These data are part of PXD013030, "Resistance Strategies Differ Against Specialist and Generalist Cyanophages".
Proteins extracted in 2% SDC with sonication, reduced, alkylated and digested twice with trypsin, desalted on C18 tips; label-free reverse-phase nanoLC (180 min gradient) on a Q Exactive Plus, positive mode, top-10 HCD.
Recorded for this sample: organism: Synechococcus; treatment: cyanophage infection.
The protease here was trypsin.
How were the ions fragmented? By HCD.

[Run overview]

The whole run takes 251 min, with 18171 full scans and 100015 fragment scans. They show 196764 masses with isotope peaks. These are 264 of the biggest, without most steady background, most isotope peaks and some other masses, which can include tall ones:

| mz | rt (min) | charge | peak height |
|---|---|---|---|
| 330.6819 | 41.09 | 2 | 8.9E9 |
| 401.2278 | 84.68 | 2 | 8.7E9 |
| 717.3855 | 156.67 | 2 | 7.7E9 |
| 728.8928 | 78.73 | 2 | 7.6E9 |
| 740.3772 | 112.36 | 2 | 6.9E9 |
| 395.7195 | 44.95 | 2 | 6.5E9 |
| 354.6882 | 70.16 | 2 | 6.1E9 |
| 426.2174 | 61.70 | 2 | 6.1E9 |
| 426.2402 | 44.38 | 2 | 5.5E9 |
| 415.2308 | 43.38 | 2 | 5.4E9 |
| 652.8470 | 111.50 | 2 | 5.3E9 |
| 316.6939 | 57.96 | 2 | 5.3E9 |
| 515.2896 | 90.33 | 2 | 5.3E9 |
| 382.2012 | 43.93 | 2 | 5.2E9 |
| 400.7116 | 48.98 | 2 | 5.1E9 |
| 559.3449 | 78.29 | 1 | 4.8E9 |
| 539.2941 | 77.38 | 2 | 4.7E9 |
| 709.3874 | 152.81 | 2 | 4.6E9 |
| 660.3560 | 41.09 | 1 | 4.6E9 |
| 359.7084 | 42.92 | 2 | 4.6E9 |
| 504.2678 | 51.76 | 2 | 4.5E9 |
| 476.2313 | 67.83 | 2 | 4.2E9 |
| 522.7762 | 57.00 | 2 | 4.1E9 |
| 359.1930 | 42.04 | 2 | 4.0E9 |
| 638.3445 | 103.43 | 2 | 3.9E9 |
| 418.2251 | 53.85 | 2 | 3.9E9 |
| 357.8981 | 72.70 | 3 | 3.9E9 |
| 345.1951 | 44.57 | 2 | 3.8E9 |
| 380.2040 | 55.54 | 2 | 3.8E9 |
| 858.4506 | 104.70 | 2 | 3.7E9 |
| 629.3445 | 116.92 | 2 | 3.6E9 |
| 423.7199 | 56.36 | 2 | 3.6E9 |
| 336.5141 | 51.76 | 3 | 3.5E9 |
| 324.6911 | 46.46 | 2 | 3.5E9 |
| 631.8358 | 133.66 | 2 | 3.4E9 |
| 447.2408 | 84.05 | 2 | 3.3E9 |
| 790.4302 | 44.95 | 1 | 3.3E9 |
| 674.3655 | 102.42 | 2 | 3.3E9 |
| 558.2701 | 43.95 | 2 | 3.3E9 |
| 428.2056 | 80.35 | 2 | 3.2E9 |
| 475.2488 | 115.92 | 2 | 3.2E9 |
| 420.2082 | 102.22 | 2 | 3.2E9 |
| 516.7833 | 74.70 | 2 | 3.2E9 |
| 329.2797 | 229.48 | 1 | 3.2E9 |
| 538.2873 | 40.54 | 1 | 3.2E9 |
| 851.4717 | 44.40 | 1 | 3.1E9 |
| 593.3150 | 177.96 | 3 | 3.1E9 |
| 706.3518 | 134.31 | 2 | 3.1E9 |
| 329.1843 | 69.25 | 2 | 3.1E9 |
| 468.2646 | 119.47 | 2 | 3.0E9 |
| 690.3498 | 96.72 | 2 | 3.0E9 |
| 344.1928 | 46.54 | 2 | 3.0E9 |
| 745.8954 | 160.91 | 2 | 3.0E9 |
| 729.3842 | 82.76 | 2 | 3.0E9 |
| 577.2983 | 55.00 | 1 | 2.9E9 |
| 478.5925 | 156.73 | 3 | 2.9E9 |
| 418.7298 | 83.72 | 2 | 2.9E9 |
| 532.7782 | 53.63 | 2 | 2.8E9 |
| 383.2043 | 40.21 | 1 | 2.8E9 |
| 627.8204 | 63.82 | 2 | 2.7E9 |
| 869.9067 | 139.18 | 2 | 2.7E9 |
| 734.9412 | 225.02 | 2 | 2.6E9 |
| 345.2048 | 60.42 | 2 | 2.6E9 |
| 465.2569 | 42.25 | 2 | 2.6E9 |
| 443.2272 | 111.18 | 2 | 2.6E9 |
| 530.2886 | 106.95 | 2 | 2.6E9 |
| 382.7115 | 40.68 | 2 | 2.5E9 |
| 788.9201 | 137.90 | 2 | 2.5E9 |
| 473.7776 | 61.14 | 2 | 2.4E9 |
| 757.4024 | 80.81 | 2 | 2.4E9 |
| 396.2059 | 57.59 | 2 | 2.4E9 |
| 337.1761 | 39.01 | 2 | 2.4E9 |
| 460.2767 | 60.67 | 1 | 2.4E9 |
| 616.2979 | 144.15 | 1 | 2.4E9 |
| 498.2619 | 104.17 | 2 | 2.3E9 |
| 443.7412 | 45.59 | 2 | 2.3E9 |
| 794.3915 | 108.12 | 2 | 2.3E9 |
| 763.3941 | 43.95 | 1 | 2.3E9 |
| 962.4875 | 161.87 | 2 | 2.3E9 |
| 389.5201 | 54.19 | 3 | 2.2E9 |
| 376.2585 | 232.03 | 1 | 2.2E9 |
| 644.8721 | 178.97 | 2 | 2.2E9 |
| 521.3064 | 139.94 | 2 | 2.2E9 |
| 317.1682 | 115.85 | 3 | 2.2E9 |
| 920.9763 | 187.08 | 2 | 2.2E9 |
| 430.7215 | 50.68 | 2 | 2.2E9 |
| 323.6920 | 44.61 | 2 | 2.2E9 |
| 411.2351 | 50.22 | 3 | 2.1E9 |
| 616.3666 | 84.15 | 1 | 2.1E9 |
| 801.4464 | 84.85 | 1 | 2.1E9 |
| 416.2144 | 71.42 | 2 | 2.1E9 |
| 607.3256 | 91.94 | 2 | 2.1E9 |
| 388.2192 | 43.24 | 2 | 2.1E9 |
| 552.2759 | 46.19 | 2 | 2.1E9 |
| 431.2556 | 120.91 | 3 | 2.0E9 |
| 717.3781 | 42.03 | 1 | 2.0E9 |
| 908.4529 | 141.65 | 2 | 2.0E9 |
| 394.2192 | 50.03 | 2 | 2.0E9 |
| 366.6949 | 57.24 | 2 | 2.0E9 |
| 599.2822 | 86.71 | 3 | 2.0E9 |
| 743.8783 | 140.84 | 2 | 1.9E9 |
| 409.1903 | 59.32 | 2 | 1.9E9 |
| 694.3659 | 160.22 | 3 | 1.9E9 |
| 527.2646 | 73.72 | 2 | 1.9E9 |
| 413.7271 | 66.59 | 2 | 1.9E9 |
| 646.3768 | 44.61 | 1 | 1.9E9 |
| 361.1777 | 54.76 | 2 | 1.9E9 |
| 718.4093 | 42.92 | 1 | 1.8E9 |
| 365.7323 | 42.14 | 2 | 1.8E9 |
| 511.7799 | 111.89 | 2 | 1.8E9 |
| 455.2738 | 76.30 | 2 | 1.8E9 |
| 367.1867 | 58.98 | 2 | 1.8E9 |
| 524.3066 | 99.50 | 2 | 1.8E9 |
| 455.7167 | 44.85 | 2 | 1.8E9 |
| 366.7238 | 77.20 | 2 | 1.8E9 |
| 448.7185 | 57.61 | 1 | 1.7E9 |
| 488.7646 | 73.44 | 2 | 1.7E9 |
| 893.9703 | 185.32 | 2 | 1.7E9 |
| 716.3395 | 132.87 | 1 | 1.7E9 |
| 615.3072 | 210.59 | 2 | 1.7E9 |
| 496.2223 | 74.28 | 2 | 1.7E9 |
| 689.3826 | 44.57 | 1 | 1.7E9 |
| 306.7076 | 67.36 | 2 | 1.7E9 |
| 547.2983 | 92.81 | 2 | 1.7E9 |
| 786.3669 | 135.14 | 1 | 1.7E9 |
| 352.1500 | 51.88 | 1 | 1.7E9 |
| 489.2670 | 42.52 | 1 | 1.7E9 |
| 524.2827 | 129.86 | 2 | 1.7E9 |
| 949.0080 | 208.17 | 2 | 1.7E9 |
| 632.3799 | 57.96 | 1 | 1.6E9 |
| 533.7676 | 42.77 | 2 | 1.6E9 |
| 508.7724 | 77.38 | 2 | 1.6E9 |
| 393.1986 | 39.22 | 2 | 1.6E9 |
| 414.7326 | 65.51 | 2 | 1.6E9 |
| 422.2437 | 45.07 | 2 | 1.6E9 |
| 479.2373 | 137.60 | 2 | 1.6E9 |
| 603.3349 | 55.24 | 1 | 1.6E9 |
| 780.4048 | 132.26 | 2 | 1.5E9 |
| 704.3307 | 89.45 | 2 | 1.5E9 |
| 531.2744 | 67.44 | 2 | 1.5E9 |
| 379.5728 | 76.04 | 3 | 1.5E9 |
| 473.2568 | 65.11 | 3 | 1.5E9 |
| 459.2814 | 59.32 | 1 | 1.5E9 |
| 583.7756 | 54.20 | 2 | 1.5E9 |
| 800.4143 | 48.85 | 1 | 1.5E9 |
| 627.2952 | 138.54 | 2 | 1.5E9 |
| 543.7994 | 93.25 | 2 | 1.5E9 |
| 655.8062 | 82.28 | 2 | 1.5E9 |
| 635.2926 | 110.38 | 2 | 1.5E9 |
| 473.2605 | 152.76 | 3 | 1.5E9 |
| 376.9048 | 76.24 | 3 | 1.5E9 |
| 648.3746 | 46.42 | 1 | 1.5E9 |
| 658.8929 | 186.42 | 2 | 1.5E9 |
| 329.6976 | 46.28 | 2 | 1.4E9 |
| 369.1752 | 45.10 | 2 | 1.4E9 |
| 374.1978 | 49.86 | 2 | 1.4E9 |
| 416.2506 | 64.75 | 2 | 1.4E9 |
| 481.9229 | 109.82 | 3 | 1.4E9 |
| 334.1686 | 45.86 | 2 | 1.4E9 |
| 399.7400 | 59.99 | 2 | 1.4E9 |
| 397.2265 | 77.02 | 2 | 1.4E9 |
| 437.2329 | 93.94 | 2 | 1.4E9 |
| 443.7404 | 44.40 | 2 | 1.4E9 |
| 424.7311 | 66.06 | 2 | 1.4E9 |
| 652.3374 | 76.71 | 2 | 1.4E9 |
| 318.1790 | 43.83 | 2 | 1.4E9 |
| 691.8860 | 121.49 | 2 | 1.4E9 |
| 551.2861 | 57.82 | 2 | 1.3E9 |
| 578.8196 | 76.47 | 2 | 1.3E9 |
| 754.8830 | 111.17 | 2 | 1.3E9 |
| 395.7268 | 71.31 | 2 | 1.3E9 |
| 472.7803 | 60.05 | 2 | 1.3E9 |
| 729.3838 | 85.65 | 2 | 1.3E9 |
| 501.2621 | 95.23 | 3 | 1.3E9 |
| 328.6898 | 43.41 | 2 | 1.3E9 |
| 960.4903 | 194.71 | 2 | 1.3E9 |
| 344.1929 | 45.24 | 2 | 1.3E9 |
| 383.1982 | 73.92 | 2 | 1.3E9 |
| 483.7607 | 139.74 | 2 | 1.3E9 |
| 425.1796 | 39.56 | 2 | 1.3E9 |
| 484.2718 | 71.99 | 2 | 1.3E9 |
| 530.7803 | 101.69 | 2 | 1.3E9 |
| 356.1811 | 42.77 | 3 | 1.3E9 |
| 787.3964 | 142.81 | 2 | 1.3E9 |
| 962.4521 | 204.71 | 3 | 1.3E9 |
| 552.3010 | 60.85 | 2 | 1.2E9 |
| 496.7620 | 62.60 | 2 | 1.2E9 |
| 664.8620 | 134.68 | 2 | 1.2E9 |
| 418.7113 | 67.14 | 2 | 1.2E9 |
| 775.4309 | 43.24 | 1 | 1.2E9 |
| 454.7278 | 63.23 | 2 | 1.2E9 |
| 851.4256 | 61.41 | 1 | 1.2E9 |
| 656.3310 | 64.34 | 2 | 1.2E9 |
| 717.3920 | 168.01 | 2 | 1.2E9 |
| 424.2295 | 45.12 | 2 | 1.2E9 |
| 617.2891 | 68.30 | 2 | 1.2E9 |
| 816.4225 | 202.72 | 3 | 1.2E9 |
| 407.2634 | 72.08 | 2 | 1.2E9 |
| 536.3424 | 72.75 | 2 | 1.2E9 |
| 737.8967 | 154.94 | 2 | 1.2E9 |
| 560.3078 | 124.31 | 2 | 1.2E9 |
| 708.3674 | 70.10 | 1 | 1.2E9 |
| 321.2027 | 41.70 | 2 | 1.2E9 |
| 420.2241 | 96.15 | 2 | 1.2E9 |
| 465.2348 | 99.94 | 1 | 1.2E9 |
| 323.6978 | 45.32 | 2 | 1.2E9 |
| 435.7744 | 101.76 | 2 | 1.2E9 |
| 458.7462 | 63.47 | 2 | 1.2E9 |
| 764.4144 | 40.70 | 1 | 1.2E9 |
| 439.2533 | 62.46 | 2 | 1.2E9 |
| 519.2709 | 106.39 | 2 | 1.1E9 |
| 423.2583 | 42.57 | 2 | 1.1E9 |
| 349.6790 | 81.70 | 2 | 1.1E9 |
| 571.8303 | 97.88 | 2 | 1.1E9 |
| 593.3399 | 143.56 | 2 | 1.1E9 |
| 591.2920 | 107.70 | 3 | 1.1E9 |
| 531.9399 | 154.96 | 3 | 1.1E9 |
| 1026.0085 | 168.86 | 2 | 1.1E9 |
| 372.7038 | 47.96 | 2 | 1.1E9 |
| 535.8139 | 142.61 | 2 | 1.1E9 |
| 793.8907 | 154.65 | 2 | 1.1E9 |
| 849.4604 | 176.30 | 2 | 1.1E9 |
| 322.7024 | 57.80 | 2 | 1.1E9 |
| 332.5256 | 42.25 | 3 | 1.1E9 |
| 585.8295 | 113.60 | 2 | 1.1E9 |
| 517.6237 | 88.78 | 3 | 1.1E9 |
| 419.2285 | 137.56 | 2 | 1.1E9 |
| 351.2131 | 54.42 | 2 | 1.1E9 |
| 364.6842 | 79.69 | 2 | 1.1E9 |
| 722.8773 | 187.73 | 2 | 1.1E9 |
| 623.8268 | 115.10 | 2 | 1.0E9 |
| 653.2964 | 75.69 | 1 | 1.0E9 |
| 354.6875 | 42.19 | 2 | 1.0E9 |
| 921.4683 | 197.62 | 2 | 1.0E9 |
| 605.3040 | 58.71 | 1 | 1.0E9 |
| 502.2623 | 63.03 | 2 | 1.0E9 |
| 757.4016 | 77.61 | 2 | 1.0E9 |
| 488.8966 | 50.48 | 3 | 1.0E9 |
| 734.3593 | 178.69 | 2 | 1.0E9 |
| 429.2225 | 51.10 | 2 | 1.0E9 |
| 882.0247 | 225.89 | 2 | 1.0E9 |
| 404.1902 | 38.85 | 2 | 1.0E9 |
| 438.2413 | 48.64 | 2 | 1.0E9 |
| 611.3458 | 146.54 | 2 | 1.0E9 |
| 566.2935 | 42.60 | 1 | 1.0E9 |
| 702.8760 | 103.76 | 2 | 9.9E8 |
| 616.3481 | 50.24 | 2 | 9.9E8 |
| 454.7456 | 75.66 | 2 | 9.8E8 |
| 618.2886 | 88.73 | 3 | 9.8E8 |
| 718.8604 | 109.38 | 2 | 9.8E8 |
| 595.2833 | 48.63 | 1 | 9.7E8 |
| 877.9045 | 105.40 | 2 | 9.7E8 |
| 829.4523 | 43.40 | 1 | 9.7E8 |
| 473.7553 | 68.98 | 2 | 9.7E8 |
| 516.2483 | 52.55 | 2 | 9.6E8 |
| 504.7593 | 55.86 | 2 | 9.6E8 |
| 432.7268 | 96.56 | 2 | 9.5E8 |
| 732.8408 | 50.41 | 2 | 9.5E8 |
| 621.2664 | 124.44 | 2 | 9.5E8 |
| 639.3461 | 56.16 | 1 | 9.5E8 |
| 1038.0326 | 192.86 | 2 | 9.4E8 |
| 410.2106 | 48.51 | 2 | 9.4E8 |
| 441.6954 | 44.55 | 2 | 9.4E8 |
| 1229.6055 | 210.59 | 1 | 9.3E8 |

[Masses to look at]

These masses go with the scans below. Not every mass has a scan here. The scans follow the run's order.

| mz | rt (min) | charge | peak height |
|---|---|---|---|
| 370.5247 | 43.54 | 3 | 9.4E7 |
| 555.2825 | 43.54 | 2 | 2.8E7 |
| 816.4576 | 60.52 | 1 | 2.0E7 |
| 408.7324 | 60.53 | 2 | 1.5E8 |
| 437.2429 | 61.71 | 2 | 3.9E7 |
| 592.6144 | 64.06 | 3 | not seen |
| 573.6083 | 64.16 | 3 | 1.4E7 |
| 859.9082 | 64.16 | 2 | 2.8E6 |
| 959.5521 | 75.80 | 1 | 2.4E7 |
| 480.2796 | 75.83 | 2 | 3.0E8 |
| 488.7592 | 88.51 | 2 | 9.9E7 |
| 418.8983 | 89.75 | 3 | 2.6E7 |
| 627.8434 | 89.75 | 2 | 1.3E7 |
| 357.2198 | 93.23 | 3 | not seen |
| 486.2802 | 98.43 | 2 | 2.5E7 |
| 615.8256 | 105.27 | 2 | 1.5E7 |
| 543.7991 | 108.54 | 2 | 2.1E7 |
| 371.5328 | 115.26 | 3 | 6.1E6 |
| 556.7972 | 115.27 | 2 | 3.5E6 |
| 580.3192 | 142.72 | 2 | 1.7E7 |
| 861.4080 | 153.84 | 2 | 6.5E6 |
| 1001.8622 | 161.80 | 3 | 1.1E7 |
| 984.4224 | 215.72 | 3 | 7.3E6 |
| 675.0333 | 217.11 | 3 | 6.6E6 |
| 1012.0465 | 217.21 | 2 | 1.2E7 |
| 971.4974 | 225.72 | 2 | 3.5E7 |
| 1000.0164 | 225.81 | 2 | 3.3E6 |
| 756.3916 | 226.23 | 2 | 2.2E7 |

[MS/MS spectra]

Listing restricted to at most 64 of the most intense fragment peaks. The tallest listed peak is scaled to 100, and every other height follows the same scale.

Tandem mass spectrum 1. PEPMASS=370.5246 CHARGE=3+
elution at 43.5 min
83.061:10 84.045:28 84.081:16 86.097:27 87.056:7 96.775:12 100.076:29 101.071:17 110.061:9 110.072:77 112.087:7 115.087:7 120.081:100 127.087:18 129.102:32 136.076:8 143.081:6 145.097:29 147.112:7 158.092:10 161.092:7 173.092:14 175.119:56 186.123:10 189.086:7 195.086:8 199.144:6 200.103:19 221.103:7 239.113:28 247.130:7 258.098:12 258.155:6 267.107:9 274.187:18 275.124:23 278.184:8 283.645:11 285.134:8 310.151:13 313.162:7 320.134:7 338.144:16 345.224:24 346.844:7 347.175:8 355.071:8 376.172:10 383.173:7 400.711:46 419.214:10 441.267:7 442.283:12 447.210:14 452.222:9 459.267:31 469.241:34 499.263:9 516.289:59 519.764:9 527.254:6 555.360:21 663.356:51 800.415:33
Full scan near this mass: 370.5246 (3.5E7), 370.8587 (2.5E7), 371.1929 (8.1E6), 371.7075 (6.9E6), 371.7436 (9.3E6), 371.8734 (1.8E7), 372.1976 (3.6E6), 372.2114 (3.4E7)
Peptide call: ATHHFGNAVR - near certain
Fragment ions:
87.056: imm N
110.072: imm H
112.087: imm R-NH3
120.081: imm F
145.097: a2+
158.092: y1-NH3+
173.092: b2+
175.119: y1+
221.103: int. TH-H2O
239.113: int. TH
247.130: int. HH-CO
274.187: y2+
275.124: int. HH
285.134: int. HF
310.151: b3+
313.162: y8+++
345.224: y3+
346.844: y9+++
347.175: y9+++ M+1
376.172: int. THH
383.173: b7++
400.711: y7++
419.214: a4+
447.210: b4+
459.267: y4+
469.241: y8++
499.263: y5-NH3+
516.289: y5+
519.764: y9++
663.356: y6+
800.415: y7+

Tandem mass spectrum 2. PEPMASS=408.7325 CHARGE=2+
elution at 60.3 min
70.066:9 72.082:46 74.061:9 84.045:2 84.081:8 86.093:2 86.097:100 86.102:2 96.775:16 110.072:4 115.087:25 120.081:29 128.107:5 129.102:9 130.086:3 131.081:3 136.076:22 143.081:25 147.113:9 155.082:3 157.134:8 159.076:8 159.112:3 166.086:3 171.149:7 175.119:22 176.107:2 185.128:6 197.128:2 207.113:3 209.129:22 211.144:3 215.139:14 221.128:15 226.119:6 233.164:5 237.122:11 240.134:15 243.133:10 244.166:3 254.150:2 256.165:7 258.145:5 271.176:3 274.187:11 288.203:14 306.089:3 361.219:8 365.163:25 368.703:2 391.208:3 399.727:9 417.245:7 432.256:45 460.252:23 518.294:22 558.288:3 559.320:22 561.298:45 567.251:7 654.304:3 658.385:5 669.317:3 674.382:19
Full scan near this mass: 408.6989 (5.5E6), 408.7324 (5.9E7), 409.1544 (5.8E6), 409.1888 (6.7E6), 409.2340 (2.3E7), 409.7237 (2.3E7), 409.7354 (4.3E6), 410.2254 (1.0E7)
Peptide call: AALEASVR - near certain
Fragment ions:
72.082: imm V
84.045: imm E-H2O
86.097: imm L/I
115.087: a2+
131.081: int. AS-CO
143.081: b2+
157.134: int. AL-CO
159.076: int. AS
175.119: y1+
185.128: int. AL
215.139: int. LE-CO
240.134: int. ASV-H2O
243.133: int. LE
256.165: b3+
258.145: int. ASV
274.187: y2+
361.219: y3+
399.727: prec-H2O++
432.256: y4+
561.298: y5+
674.382: y6+

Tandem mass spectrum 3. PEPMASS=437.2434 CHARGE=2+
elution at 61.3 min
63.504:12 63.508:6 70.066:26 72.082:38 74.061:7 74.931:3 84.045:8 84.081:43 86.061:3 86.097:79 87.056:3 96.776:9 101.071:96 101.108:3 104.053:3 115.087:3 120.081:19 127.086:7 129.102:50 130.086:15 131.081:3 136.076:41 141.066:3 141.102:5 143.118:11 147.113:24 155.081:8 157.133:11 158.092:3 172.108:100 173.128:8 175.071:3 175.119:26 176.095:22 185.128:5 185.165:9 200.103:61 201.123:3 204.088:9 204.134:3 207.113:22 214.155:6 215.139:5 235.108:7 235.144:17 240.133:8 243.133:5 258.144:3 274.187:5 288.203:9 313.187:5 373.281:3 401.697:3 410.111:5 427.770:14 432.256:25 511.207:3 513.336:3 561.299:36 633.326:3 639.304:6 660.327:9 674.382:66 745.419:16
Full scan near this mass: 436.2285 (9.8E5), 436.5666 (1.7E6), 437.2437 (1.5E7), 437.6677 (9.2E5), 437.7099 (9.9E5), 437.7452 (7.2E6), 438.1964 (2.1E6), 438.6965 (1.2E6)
Relative to scan 2, the neutral mass is about 57.02 Da heavier. The peaks in common include scan 2's y1+, y2+, y4+, y5+ and y6+. Shifted by that mass: that scan's b2+ to 200.103, b3+ to 313.187.
Peptide call: [+57.0215]-AALEASVR - very likely
Fragment ions:
72.082: imm V
84.045: imm E-H2O
86.097: imm L/I
101.071: a1+
157.133: int. AL-CO
158.092: y1-NH3+
172.108: a2+
175.119: y1+
185.128: int. AL
200.103: b2+
215.139: int. LE-CO
240.133: int. ASV-H2O
243.133: int. LE
258.144: int. ASV
274.187: y2+
313.187: b3+
432.256: y4+
561.299: y5+
674.382: y6+
745.419: y7+

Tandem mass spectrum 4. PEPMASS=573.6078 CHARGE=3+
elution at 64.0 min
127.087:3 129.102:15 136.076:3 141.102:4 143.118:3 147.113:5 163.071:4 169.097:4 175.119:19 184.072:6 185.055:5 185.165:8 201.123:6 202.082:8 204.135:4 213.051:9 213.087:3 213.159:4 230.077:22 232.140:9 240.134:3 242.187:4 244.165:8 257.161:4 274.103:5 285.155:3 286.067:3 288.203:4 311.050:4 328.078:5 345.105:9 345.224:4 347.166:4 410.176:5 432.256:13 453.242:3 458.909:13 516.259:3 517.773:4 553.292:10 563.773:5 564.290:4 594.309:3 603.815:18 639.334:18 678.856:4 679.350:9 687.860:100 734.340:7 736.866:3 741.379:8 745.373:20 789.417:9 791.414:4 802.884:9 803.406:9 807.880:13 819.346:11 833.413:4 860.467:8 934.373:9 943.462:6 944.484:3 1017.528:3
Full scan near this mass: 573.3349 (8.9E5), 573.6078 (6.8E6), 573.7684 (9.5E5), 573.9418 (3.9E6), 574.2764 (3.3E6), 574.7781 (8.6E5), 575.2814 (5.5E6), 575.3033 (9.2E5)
Peptide call: NDDPATASRPFDKER - near certain
Fragment ions:
141.102: int. PA-CO
169.097: int. PA
175.119: y1+
202.082: a2+
213.051: b2-NH3+
213.087: int. DP
230.077: b2+
328.078: b3-NH3+
345.105: b3+
432.256: y3+
458.909: y12+++
516.259: int. RPFD
517.773: y8++
553.292: y9++
603.815: y10++
639.334: y11++
678.856: y12-H2O++
679.350: y12-NH3++
687.860: y12++
736.866: y13-NH3++
745.373: y13++
802.884: y14++

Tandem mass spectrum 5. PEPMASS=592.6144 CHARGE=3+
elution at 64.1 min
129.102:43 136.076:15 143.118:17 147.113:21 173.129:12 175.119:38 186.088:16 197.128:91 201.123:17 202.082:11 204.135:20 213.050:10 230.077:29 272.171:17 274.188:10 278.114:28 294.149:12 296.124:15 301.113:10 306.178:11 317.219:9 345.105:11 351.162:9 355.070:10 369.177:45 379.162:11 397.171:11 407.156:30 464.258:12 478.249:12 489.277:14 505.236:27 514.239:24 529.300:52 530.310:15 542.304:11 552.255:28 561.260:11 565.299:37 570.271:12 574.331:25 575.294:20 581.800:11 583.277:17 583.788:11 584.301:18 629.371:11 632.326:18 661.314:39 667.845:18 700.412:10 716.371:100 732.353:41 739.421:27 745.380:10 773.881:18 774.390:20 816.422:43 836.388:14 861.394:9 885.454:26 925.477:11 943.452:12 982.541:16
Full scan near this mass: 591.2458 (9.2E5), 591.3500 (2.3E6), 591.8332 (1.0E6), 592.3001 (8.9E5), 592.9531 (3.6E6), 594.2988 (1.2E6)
Peptide call: NDDPATASRPFDK[+57.0215]ER - toss-up; else NDDPATASRPFDKE[+57.0215]R - long shot
Fragment ions (top candidate):
175.119: y1+
202.082: a2+
213.050: b2-NH3+
230.077: b2+
345.105: b3+
489.277: y3+
581.800: y9++
632.326: y10++
667.845: y11++
716.371: y12++
773.881: y13++
774.390: y13++ M+1

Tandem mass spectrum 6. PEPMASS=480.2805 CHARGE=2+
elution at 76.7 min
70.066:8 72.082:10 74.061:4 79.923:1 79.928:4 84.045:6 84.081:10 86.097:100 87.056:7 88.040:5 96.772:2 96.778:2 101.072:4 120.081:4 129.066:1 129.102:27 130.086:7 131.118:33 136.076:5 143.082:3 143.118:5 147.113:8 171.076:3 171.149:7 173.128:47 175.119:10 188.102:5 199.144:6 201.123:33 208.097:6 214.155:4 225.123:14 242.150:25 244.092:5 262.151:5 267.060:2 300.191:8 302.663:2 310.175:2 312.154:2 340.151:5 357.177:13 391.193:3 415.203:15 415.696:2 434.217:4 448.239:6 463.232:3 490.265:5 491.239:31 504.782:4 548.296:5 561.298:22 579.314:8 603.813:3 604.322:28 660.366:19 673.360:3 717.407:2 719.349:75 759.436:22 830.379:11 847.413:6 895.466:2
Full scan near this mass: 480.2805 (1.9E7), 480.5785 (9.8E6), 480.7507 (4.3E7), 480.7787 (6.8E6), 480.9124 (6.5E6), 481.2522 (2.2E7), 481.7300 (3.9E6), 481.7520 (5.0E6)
Peptide call: TVVVAVESR - near certain
Fragment ions:
72.082: imm V
74.061: a1+
84.045: imm E-H2O
173.128: a2+
175.119: y1+
201.123: b2+
262.151: y2+
300.191: b3+
391.193: y3+
490.265: y4+
561.298: y5+
660.366: y6+
759.436: y7+
Likely co-fragmented peptide: LQDIGC[+57.0215]VR (2+, m/z 480.75): b2+ 242.150, b3+ 357.177, y3+ 434.217, y4+ 491.239, y5+ 604.322, y6+ 719.349, y7+ 847.413

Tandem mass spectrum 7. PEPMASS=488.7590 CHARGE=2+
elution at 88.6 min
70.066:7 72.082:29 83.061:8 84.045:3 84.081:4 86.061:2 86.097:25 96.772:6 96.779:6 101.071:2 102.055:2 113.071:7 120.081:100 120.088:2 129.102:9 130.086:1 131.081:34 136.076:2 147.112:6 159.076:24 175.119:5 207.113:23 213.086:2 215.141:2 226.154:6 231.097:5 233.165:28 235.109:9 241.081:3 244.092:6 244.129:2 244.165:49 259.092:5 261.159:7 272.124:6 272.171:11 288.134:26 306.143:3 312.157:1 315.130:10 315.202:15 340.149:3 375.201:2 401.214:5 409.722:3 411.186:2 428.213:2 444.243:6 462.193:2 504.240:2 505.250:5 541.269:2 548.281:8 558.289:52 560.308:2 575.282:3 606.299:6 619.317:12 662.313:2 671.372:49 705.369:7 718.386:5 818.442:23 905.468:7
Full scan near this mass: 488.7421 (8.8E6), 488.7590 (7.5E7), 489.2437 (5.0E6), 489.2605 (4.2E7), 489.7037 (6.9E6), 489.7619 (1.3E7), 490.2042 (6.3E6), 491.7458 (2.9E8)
Peptide call: no reliable match

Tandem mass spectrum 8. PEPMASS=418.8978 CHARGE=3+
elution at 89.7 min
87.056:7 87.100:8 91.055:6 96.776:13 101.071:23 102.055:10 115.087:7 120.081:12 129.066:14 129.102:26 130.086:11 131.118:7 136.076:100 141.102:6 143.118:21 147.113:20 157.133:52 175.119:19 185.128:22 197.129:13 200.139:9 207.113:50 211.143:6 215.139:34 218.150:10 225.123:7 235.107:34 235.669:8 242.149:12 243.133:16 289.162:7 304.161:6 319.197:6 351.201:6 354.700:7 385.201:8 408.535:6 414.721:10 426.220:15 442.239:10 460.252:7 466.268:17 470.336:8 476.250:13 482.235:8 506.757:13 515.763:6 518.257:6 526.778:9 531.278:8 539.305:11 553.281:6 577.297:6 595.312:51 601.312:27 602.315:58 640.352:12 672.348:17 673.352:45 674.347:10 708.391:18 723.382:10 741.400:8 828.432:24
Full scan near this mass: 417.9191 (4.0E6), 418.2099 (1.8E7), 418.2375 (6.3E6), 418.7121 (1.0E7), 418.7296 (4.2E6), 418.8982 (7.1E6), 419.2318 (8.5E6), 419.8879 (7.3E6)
Peptide call: ALEISTTIHNR - near certain
Fragment ions:
87.056: imm N
102.055: imm E
157.133: a2+
175.119: y1+
185.128: b2+
289.162: y2+
414.721: y7++
426.220: y3+
526.778: y9-H2O++
539.305: y4+
640.352: y5+
741.400: y6+
828.432: y7+

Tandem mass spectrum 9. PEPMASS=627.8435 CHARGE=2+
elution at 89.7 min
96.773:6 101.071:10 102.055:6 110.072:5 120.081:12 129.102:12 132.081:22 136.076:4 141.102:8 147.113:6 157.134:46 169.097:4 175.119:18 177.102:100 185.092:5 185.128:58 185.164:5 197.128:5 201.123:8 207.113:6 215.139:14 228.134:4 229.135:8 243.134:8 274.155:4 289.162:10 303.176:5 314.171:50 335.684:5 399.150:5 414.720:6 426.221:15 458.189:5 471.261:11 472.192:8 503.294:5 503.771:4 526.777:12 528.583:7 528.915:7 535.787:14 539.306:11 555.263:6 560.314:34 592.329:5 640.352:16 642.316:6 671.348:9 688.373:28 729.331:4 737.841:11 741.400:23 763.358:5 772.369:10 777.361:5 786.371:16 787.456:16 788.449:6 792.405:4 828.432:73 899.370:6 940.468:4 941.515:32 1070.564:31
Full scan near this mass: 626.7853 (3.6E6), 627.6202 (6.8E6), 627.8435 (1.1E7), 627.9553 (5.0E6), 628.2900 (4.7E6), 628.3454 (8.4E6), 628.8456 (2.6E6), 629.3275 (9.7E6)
Same neutral mass as scan 8, at another charge and at about the same time. Shared peaks include that scan's y1+, y2+, y3+, y4+, y5+, y6+, y7+ and y7++.
Peptide call: ALEISTTIHNR - near certain
Fragment ions:
102.055: imm E
110.072: imm H
157.134: a2+
175.119: y1+
185.128: b2+
197.128: int. TI-H2O
201.123: int. IS
215.139: int. TI
243.134: int. LE
289.162: y2+
314.171: b3+
414.720: y7++
426.221: y3+
471.261: y8++
526.777: y9-H2O++
535.787: y9++
539.306: y4+
592.329: y10++
640.352: y5+
741.400: y6+
828.432: y7+
941.515: y8+
1070.564: y9+

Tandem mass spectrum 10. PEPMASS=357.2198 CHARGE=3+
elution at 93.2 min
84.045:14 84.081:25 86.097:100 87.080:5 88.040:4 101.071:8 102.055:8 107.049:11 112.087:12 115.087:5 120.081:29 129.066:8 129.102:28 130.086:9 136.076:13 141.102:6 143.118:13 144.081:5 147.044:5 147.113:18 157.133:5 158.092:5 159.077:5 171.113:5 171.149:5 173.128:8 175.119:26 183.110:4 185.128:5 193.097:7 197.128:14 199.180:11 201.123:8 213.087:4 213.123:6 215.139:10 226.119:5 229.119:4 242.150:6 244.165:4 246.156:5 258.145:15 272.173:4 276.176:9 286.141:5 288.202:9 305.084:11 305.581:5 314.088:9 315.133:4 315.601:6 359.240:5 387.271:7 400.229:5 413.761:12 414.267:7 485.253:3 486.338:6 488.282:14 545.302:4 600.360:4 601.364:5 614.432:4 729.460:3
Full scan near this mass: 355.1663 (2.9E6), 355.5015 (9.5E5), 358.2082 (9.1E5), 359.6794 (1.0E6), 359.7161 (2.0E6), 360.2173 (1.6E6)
Peptide call: EIPDKVVLR isolated at M+1 - near certain
Fragment ions:
84.045: imm E-H2O
84.081: imm K-NH3
86.097: imm L/I
88.040: imm D
102.055: a1+
112.087: imm R-NH3
158.092: y1-NH3+
175.119: y1+
215.139: a2+
276.176: y7+++
288.202: y2+
387.271: y3+
413.761: y7++
486.338: y4+
614.432: y5+
729.460: y6+

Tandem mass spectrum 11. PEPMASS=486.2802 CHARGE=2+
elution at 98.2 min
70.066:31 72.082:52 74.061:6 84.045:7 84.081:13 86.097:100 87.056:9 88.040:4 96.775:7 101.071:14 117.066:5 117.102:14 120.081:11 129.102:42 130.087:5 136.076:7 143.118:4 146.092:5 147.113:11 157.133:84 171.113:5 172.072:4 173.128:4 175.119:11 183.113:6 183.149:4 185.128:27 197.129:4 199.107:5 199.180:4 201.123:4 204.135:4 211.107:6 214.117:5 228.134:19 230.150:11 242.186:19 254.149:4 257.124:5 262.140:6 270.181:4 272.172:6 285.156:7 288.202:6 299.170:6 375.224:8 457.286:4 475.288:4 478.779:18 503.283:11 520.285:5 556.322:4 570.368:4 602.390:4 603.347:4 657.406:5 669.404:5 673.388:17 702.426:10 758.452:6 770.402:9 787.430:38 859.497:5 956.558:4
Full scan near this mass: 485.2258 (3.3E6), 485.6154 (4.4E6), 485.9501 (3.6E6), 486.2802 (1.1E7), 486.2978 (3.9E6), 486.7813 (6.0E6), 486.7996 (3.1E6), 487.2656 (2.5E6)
Peptide call: ALNGIQLDK - near certain
Fragment ions:
84.045: imm Q-NH3
84.081: imm K-NH3
86.097: imm L/I
87.056: imm N
88.040: imm D
101.071: imm Q
129.102: y1-H2O+
130.087: y1-NH3+
143.118: int. GI-CO
147.113: y1+
157.133: a2+
171.113: int. GI
172.072: int. NG
185.128: b2+
228.134: int. LN
262.140: y2+
285.156: int. LNG
299.170: b3+
375.224: y3+
503.283: y4+
673.388: y6+
770.402: y7-NH3+
787.430: y7+

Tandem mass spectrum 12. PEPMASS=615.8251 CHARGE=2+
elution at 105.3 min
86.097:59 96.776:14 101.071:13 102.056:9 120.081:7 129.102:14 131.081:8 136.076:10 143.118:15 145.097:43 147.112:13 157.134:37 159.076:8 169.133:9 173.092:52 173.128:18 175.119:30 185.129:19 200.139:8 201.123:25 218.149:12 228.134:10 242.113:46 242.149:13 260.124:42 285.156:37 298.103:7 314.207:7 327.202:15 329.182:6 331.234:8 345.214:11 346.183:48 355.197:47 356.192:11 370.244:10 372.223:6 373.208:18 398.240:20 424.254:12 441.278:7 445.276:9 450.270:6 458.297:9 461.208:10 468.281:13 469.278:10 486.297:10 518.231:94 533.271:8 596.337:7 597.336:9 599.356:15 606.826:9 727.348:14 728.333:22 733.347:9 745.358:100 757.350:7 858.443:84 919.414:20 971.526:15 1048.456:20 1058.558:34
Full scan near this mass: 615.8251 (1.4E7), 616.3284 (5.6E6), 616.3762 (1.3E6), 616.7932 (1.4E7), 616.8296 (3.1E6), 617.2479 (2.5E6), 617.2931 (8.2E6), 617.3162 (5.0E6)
Peptide call: TASLLQVGDGNR - near certain
Fragment ions:
86.097: imm L/I
101.071: imm Q
131.081: int. AS-CO
145.097: a2+
159.076: int. AS
173.092: b2+
173.128: int. SL-CO
175.119: y1+
200.139: int. QV-CO
201.123: int. SL
228.134: int. QV
242.113: b3-H2O+
242.149: int. LQ
260.124: b3+
285.156: int. QVG
314.207: int. SLL
345.214: a4+
346.183: y3+
355.197: b4-H2O+
373.208: b4+
398.240: int. LQVG
458.297: a5+
461.208: y4+
468.281: b5-H2O+
486.297: b5+
518.231: y5+
596.337: b6-H2O+
606.826: prec-H2O++
727.348: y7-H2O+
728.333: y7-NH3+
745.358: y7+
858.443: y8+
971.526: y9+
1058.558: y10+
Likely co-fragmented peptide: ALEGEAEWEAK (2+, m/z 616.79): y1+ 147.112, b2+ 185.129, y2+ 218.149, y4+ 533.271, y6+ 733.347, y8+ 919.414, y9+ 1048.456

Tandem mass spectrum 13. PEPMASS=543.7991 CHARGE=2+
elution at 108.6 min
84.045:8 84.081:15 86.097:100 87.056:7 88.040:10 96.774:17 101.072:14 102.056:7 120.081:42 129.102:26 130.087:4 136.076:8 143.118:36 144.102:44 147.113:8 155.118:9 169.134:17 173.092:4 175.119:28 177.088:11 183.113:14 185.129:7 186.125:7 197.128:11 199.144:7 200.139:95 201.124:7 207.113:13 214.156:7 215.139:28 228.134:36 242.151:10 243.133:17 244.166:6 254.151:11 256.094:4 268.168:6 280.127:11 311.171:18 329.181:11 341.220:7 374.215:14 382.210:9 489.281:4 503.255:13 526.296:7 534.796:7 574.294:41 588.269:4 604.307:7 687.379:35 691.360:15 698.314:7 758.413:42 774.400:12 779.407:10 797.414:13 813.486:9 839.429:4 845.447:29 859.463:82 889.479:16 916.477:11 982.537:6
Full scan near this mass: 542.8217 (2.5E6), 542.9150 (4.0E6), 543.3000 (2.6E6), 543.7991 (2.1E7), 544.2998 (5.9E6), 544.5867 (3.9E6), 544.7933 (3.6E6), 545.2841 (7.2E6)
Peptide call: NLTALAEAGAR - near certain
Fragment ions:
84.045: imm E-H2O
86.097: imm L/I
87.056: a1+
102.056: imm E
173.092: int. TA
175.119: y1+
185.129: int. AL
197.128: int. LT-H2O
200.139: a2+
215.139: int. LT
228.134: b2+
311.171: b3-H2O+
329.181: b3+
374.215: y4+
382.210: b4-H2O+
503.255: y5+
534.796: prec-H2O++
574.294: y6+
687.379: y7+
758.413: y8+
859.463: y9+

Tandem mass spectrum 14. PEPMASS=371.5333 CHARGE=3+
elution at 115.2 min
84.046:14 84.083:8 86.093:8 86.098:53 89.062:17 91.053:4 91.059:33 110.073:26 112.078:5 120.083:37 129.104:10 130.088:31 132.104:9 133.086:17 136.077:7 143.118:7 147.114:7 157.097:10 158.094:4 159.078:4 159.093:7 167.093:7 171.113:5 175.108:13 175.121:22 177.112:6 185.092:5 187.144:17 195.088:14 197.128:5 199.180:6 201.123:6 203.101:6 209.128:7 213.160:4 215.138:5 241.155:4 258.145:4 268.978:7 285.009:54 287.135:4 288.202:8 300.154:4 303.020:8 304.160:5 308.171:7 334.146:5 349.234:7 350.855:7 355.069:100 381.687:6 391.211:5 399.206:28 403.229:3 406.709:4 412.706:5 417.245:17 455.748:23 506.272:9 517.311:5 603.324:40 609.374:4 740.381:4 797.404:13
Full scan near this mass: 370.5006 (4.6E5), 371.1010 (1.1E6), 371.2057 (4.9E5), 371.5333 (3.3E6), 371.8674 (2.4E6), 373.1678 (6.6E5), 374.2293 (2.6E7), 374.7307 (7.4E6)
Peptide call: TTLGHWLER - near certain
Fragment ions:
86.098: imm L/I
110.073: imm H
158.094: y1-NH3+
159.093: imm W
175.108: a2+
175.121: y1+
185.092: b2-H2O+
203.101: b2+
209.128: y3++
287.135: y2-NH3+
304.160: y2+
308.171: int. LGH
399.206: y6++
417.245: y3+
455.748: y7++
506.272: y8++
603.324: y4+
740.381: y5+
797.404: y6+

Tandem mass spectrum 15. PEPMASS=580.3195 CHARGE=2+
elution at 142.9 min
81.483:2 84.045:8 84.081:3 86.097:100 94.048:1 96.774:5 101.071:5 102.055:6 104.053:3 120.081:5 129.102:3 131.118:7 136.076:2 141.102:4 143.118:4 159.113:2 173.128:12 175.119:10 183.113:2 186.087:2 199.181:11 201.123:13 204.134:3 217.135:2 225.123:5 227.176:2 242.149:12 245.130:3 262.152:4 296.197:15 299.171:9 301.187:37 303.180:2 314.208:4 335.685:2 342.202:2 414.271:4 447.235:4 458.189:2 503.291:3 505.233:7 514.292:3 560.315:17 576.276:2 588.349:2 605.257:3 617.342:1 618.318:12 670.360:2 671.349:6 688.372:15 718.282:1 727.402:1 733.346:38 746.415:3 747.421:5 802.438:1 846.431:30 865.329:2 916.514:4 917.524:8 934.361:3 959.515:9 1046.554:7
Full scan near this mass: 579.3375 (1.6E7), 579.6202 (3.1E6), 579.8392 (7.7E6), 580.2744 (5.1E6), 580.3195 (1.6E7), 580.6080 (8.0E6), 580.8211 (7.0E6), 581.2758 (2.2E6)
Peptide call: LSIIDLNESR - near certain
Fragment ions:
84.045: imm E-H2O
86.097: imm L/I
102.055: imm E
173.128: a2+
175.119: y1+
183.113: b2-H2O+
199.181: int. II-CO
201.123: b2+
227.176: int. II
262.152: y2+
296.197: b3-H2O+
314.208: b3+
342.202: int. IID
505.233: y4+
618.318: y5+
733.346: y6+
846.431: y7+
959.515: y8+
1046.554: y9+
Likely co-fragmented peptide: FPSASDMESVQGSIQR (3+, m/z 580.27): b2+ 245.130, y2+ 303.180, y4+ 503.291, y5+ 560.315, b6+ 605.257, y6+ 688.372

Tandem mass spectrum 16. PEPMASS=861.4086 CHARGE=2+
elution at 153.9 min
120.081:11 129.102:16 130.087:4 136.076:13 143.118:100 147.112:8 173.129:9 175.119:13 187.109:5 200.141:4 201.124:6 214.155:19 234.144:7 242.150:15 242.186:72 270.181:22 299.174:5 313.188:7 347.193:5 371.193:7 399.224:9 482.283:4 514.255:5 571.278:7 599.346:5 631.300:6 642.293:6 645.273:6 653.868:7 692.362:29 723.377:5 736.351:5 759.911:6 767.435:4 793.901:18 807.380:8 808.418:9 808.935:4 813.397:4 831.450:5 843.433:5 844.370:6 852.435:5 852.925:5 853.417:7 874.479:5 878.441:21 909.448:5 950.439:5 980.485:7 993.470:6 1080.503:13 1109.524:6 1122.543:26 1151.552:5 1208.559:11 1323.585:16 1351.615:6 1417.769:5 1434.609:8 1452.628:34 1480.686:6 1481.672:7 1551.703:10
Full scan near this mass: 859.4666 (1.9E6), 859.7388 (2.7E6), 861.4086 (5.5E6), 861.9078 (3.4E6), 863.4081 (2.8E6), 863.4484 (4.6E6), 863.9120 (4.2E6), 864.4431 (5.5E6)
Peptide call: [+57.0215]-IAENQEAWDQFVSK - likely
Fragment ions:
120.081: imm F
129.102: y1-H2O+
130.087: y1-NH3+
143.118: a1+
147.112: y1+
214.155: a2+
234.144: y2+
242.150: b2+
371.193: b3+
723.377: y6+
909.448: y7+
980.485: y8+
1109.524: y9+
1351.615: y11+
1480.686: y12+
1551.703: y13+

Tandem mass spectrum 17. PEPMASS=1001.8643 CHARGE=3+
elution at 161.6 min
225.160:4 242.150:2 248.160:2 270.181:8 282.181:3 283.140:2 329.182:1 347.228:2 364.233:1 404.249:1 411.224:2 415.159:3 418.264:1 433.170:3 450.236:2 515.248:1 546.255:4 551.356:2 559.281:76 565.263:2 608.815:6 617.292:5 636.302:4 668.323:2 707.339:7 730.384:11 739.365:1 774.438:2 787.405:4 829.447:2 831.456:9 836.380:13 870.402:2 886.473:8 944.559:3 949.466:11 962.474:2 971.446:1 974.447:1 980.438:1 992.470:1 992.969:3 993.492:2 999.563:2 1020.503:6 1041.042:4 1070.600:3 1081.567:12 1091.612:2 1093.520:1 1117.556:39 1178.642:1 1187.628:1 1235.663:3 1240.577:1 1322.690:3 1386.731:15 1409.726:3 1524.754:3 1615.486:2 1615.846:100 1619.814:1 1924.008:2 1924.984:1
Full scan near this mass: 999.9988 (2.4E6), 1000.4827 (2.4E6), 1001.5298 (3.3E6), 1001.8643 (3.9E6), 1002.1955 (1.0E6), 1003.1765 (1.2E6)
Peptide call: TRLEQVLC[+57.0215]WLEQTKPDLLC[+57.0215]LQETK isolated at M+2 - toss-up
Fragment ions:
248.160: y2+
608.815: y10++
787.405: y13++
1187.628: y19++

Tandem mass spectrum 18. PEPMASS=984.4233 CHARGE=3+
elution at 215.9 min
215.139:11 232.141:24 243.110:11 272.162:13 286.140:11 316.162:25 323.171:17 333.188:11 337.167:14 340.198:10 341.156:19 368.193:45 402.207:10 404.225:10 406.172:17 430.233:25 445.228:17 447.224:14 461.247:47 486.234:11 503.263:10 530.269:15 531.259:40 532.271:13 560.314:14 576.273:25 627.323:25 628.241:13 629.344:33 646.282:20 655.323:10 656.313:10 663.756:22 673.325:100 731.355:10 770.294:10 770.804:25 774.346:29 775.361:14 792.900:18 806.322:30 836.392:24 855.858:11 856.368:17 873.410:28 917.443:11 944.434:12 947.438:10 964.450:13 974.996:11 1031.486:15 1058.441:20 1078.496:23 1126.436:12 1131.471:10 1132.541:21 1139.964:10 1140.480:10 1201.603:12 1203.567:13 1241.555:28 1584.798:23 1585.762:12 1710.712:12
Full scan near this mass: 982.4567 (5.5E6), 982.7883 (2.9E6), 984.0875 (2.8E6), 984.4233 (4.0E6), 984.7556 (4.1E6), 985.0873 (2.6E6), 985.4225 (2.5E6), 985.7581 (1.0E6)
Peptide call: unknown

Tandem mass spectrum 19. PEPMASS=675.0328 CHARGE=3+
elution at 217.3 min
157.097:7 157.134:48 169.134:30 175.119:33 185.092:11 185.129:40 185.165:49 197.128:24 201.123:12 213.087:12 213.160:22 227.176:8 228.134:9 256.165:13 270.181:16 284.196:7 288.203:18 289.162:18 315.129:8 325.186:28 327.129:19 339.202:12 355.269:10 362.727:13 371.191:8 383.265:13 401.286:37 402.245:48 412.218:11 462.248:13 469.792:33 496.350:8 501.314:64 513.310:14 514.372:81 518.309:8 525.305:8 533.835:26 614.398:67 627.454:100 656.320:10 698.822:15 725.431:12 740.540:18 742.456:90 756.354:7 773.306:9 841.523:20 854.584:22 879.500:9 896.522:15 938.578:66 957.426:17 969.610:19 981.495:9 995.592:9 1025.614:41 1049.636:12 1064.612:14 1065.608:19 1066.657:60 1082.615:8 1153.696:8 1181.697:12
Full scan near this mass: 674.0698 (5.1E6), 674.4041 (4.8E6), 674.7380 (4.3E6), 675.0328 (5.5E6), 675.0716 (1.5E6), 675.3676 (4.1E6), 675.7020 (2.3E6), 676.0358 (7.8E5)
Peptide call: ALADQEQNSPDNLLLLLR - near certain
Fragment ions:
157.134: a2+
175.119: y1+
185.129: b2+
256.165: b3+
288.203: y2+
315.129: int. ADQ
327.129: int. PDN
371.191: b4+
401.286: y3+
514.372: y4+
533.835: y9++
627.454: y5+
740.540: y6+
756.354: b7+
854.584: y7+
957.426: b9+
969.610: y8+
1049.636: y9-NH3+
1066.657: y9+
1153.696: y10+
Likely co-fragmented peptide: VIGLLNTQGVSPVQLVLNR (3+, m/z 674.07): b2+ 213.160, b3+ 270.181, y2+ 289.162, b4+ 383.265, y3+ 402.245, b5+ 496.350, y4+ 501.314, y5+ 614.398, y6+ 742.456, y7+ 841.523, b9+ 896.522, y8+ 938.578, b10+ 995.592, y9+ 1025.614, b11+ 1082.615, y11+ 1181.697

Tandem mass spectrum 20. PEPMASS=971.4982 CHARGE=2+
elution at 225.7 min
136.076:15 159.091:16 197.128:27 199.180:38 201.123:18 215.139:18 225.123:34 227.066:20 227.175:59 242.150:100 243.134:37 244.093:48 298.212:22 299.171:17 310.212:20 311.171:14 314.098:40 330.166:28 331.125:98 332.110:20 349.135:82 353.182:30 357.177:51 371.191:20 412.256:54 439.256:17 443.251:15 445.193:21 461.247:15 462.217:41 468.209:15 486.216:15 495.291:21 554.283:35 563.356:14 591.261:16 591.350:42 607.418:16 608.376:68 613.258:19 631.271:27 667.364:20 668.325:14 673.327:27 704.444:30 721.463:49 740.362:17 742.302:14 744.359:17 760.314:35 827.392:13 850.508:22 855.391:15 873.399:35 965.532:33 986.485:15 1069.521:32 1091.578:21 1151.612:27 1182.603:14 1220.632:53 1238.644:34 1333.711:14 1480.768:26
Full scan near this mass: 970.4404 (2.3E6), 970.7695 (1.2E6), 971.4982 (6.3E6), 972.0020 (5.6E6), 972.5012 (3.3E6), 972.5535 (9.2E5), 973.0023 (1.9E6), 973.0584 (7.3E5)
Peptide call: LLANPVIEDWSLELQDS - near certain
Fragment ions:
159.091: imm W
197.128: int. PV
199.180: a2+
201.123: int. SL
215.139: int. IE-CO
225.123: int. IE-H2O
227.175: b2+
242.150: int. LQ
243.134: int. IE
244.093: int. QD
298.212: b3+
299.171: int. LAN
310.212: int. PVI
311.171: int. NPV
330.166: int. SLE
331.125: y3-H2O+
332.110: y3-NH3+
349.135: y3+
353.182: int. ELQ-H2O
357.177: int. LQD
371.191: int. ELQ
412.256: b4+
439.256: int. PVIE
443.251: int. SLEL
445.193: y4-NH3+
462.217: y4+
486.216: int. ELQD
554.283: int. PVIED
591.261: y5+
591.350: b6-NH3+
608.376: b6+
721.463: b7+
740.362: int. PVIEDW
850.508: b8+
965.532: b9+
1151.612: b10+
1220.632: b11-H2O+
1238.644: b11+
1333.711: b12-H2O+
1480.768: b13+

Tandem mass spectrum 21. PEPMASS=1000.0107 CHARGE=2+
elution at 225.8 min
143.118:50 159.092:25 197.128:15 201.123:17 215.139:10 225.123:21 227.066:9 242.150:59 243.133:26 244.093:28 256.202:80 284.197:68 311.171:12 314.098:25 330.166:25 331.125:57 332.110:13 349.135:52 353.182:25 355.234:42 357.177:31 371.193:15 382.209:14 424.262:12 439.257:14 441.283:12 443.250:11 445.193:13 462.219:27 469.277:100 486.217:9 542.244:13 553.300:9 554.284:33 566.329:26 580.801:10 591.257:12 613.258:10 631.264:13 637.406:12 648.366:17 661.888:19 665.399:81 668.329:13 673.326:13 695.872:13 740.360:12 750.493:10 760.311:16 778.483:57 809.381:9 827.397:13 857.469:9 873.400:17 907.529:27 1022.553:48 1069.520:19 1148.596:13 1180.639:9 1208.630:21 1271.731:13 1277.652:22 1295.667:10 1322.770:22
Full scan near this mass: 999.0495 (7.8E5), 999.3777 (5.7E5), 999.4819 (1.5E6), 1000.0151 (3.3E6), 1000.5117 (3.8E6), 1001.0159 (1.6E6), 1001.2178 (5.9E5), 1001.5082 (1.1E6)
Relative to scan 20, the neutral mass is about 57.03 Da heavier. The peaks in common include that scan's y3+, y4+ and y5+. Shifted by that mass: scan 20's b2+ to 284.197, b3+ to 355.234, b4+ to 469.277, b6+ to 665.399, b7+ to 778.483.
Peptide call: [+57.0215]-LLANPVIEDWSLELQDS - likely
Fragment ions:
143.118: a1+
159.092: imm W
197.128: int. PV
201.123: int. SL
215.139: int. IE-CO
225.123: int. IE-H2O
242.150: int. LQ
243.133: int. IE
244.093: int. QD
256.202: a2+
284.197: b2+
311.171: int. NPV
330.166: int. SLE
331.125: y3-H2O+
332.110: y3-NH3+
349.135: y3+
353.182: int. ELQ-H2O
355.234: b3+
357.177: int. LQD
371.193: int. ELQ
382.209: int. ANPV
439.257: int. PVIE
441.283: a4+
443.250: int. SLEL
445.193: y4-NH3+
462.219: y4+
469.277: b4+
486.217: int. ELQD
554.284: int. PVIED
566.329: b5+
591.257: y5+
637.406: a6+
648.366: b6-NH3+
665.399: b6+
740.360: int. PVIEDW
750.493: a7+
778.483: b7+
907.529: b8+
1022.553: b9+
1180.639: a10+
1208.630: b10+
1277.652: b11-H2O+
1295.667: b11+

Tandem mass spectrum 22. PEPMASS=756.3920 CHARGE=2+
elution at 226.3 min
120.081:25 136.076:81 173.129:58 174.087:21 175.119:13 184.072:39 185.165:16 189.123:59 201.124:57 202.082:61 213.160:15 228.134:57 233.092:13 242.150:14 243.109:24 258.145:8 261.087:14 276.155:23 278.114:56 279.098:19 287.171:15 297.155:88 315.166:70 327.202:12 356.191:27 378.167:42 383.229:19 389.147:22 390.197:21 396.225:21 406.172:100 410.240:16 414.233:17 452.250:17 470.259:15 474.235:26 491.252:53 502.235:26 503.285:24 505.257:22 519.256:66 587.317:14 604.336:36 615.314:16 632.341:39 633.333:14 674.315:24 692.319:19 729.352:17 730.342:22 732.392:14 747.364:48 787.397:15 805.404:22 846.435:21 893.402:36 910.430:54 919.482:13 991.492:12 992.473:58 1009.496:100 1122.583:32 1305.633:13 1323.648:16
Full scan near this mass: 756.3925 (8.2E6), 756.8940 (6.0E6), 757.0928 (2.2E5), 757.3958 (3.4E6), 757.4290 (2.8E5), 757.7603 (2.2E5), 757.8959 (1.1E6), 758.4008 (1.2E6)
Peptide call: YNQLLDYVINSLG - near certain
Fragment ions:
136.076: imm Y
173.129: int. SL-CO
174.087: int. NS-CO
184.072: int. NS-H2O
185.165: int. VI-CO
189.123: y2+
201.124: int. SL
202.082: int. NS
213.160: int. VI
228.134: int. IN
242.150: int. QL
243.109: int. NQ
258.145: y3-H2O+
261.087: b2-NH3+
276.155: y3+
278.114: b2+
279.098: int. DY
297.155: int. INS-H2O
315.166: int. INS
327.202: int. VIN
356.191: int. NQL
378.167: int. DYV
389.147: b3-NH3+
390.197: y4+
406.172: b3+
414.233: int. VINS
470.259: int. QLLD
491.252: int. LDYV
503.285: y5+
519.256: b4+
615.314: b5-NH3+
632.341: b5+
729.352: b6-H2O+
730.342: b6-NH3+
747.364: b6+
893.402: b7-NH3+
910.430: b7+
991.492: b8-H2O+
992.473: b8-NH3+
1009.496: b8+
1122.583: b9+
1323.648: b11+

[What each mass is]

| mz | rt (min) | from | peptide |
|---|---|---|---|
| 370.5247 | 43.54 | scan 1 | ATHHFGNAVR |
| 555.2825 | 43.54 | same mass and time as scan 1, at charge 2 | ATHHFGNAVR |
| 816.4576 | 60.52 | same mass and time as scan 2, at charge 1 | AALEASVR |
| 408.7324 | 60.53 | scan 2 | AALEASVR |
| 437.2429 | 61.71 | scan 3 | [+57.0215]-AALEASVR |
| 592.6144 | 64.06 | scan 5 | NDDPATASRPFDK[+57.0215]ER (only a guess) |
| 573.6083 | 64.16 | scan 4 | NDDPATASRPFDKER |
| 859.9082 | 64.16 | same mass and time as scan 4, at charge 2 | NDDPATASRPFDKER |
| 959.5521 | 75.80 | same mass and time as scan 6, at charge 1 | TVVVAVESR |
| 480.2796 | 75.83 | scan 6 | TVVVAVESR |
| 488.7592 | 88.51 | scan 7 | not assigned |
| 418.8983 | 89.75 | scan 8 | ALEISTTIHNR |
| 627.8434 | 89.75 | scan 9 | ALEISTTIHNR |
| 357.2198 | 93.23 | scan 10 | EIPDKVVLR isolated at M+1 |
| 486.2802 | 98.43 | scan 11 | ALNGIQLDK |
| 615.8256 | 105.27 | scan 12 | TASLLQVGDGNR |
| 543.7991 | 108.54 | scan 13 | NLTALAEAGAR |
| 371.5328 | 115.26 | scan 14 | TTLGHWLER |
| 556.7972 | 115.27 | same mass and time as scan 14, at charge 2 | TTLGHWLER |
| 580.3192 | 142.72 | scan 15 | LSIIDLNESR |
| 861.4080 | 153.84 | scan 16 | [+57.0215]-IAENQEAWDQFVSK (uncertain) |
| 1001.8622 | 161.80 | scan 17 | TRLEQVLC[+57.0215]WLEQTKPDLLC[+57.0215]LQETK isolated at M+2 (only a guess) |
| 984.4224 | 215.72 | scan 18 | not assigned |
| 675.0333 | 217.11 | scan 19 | ALADQEQNSPDNLLLLLR |
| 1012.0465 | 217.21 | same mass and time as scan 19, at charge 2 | ALADQEQNSPDNLLLLLR |
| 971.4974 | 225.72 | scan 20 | LLANPVIEDWSLELQDS |
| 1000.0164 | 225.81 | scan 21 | [+57.0215]-LLANPVIEDWSLELQDS (uncertain) |
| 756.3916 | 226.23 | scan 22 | YNQLLDYVINSLG |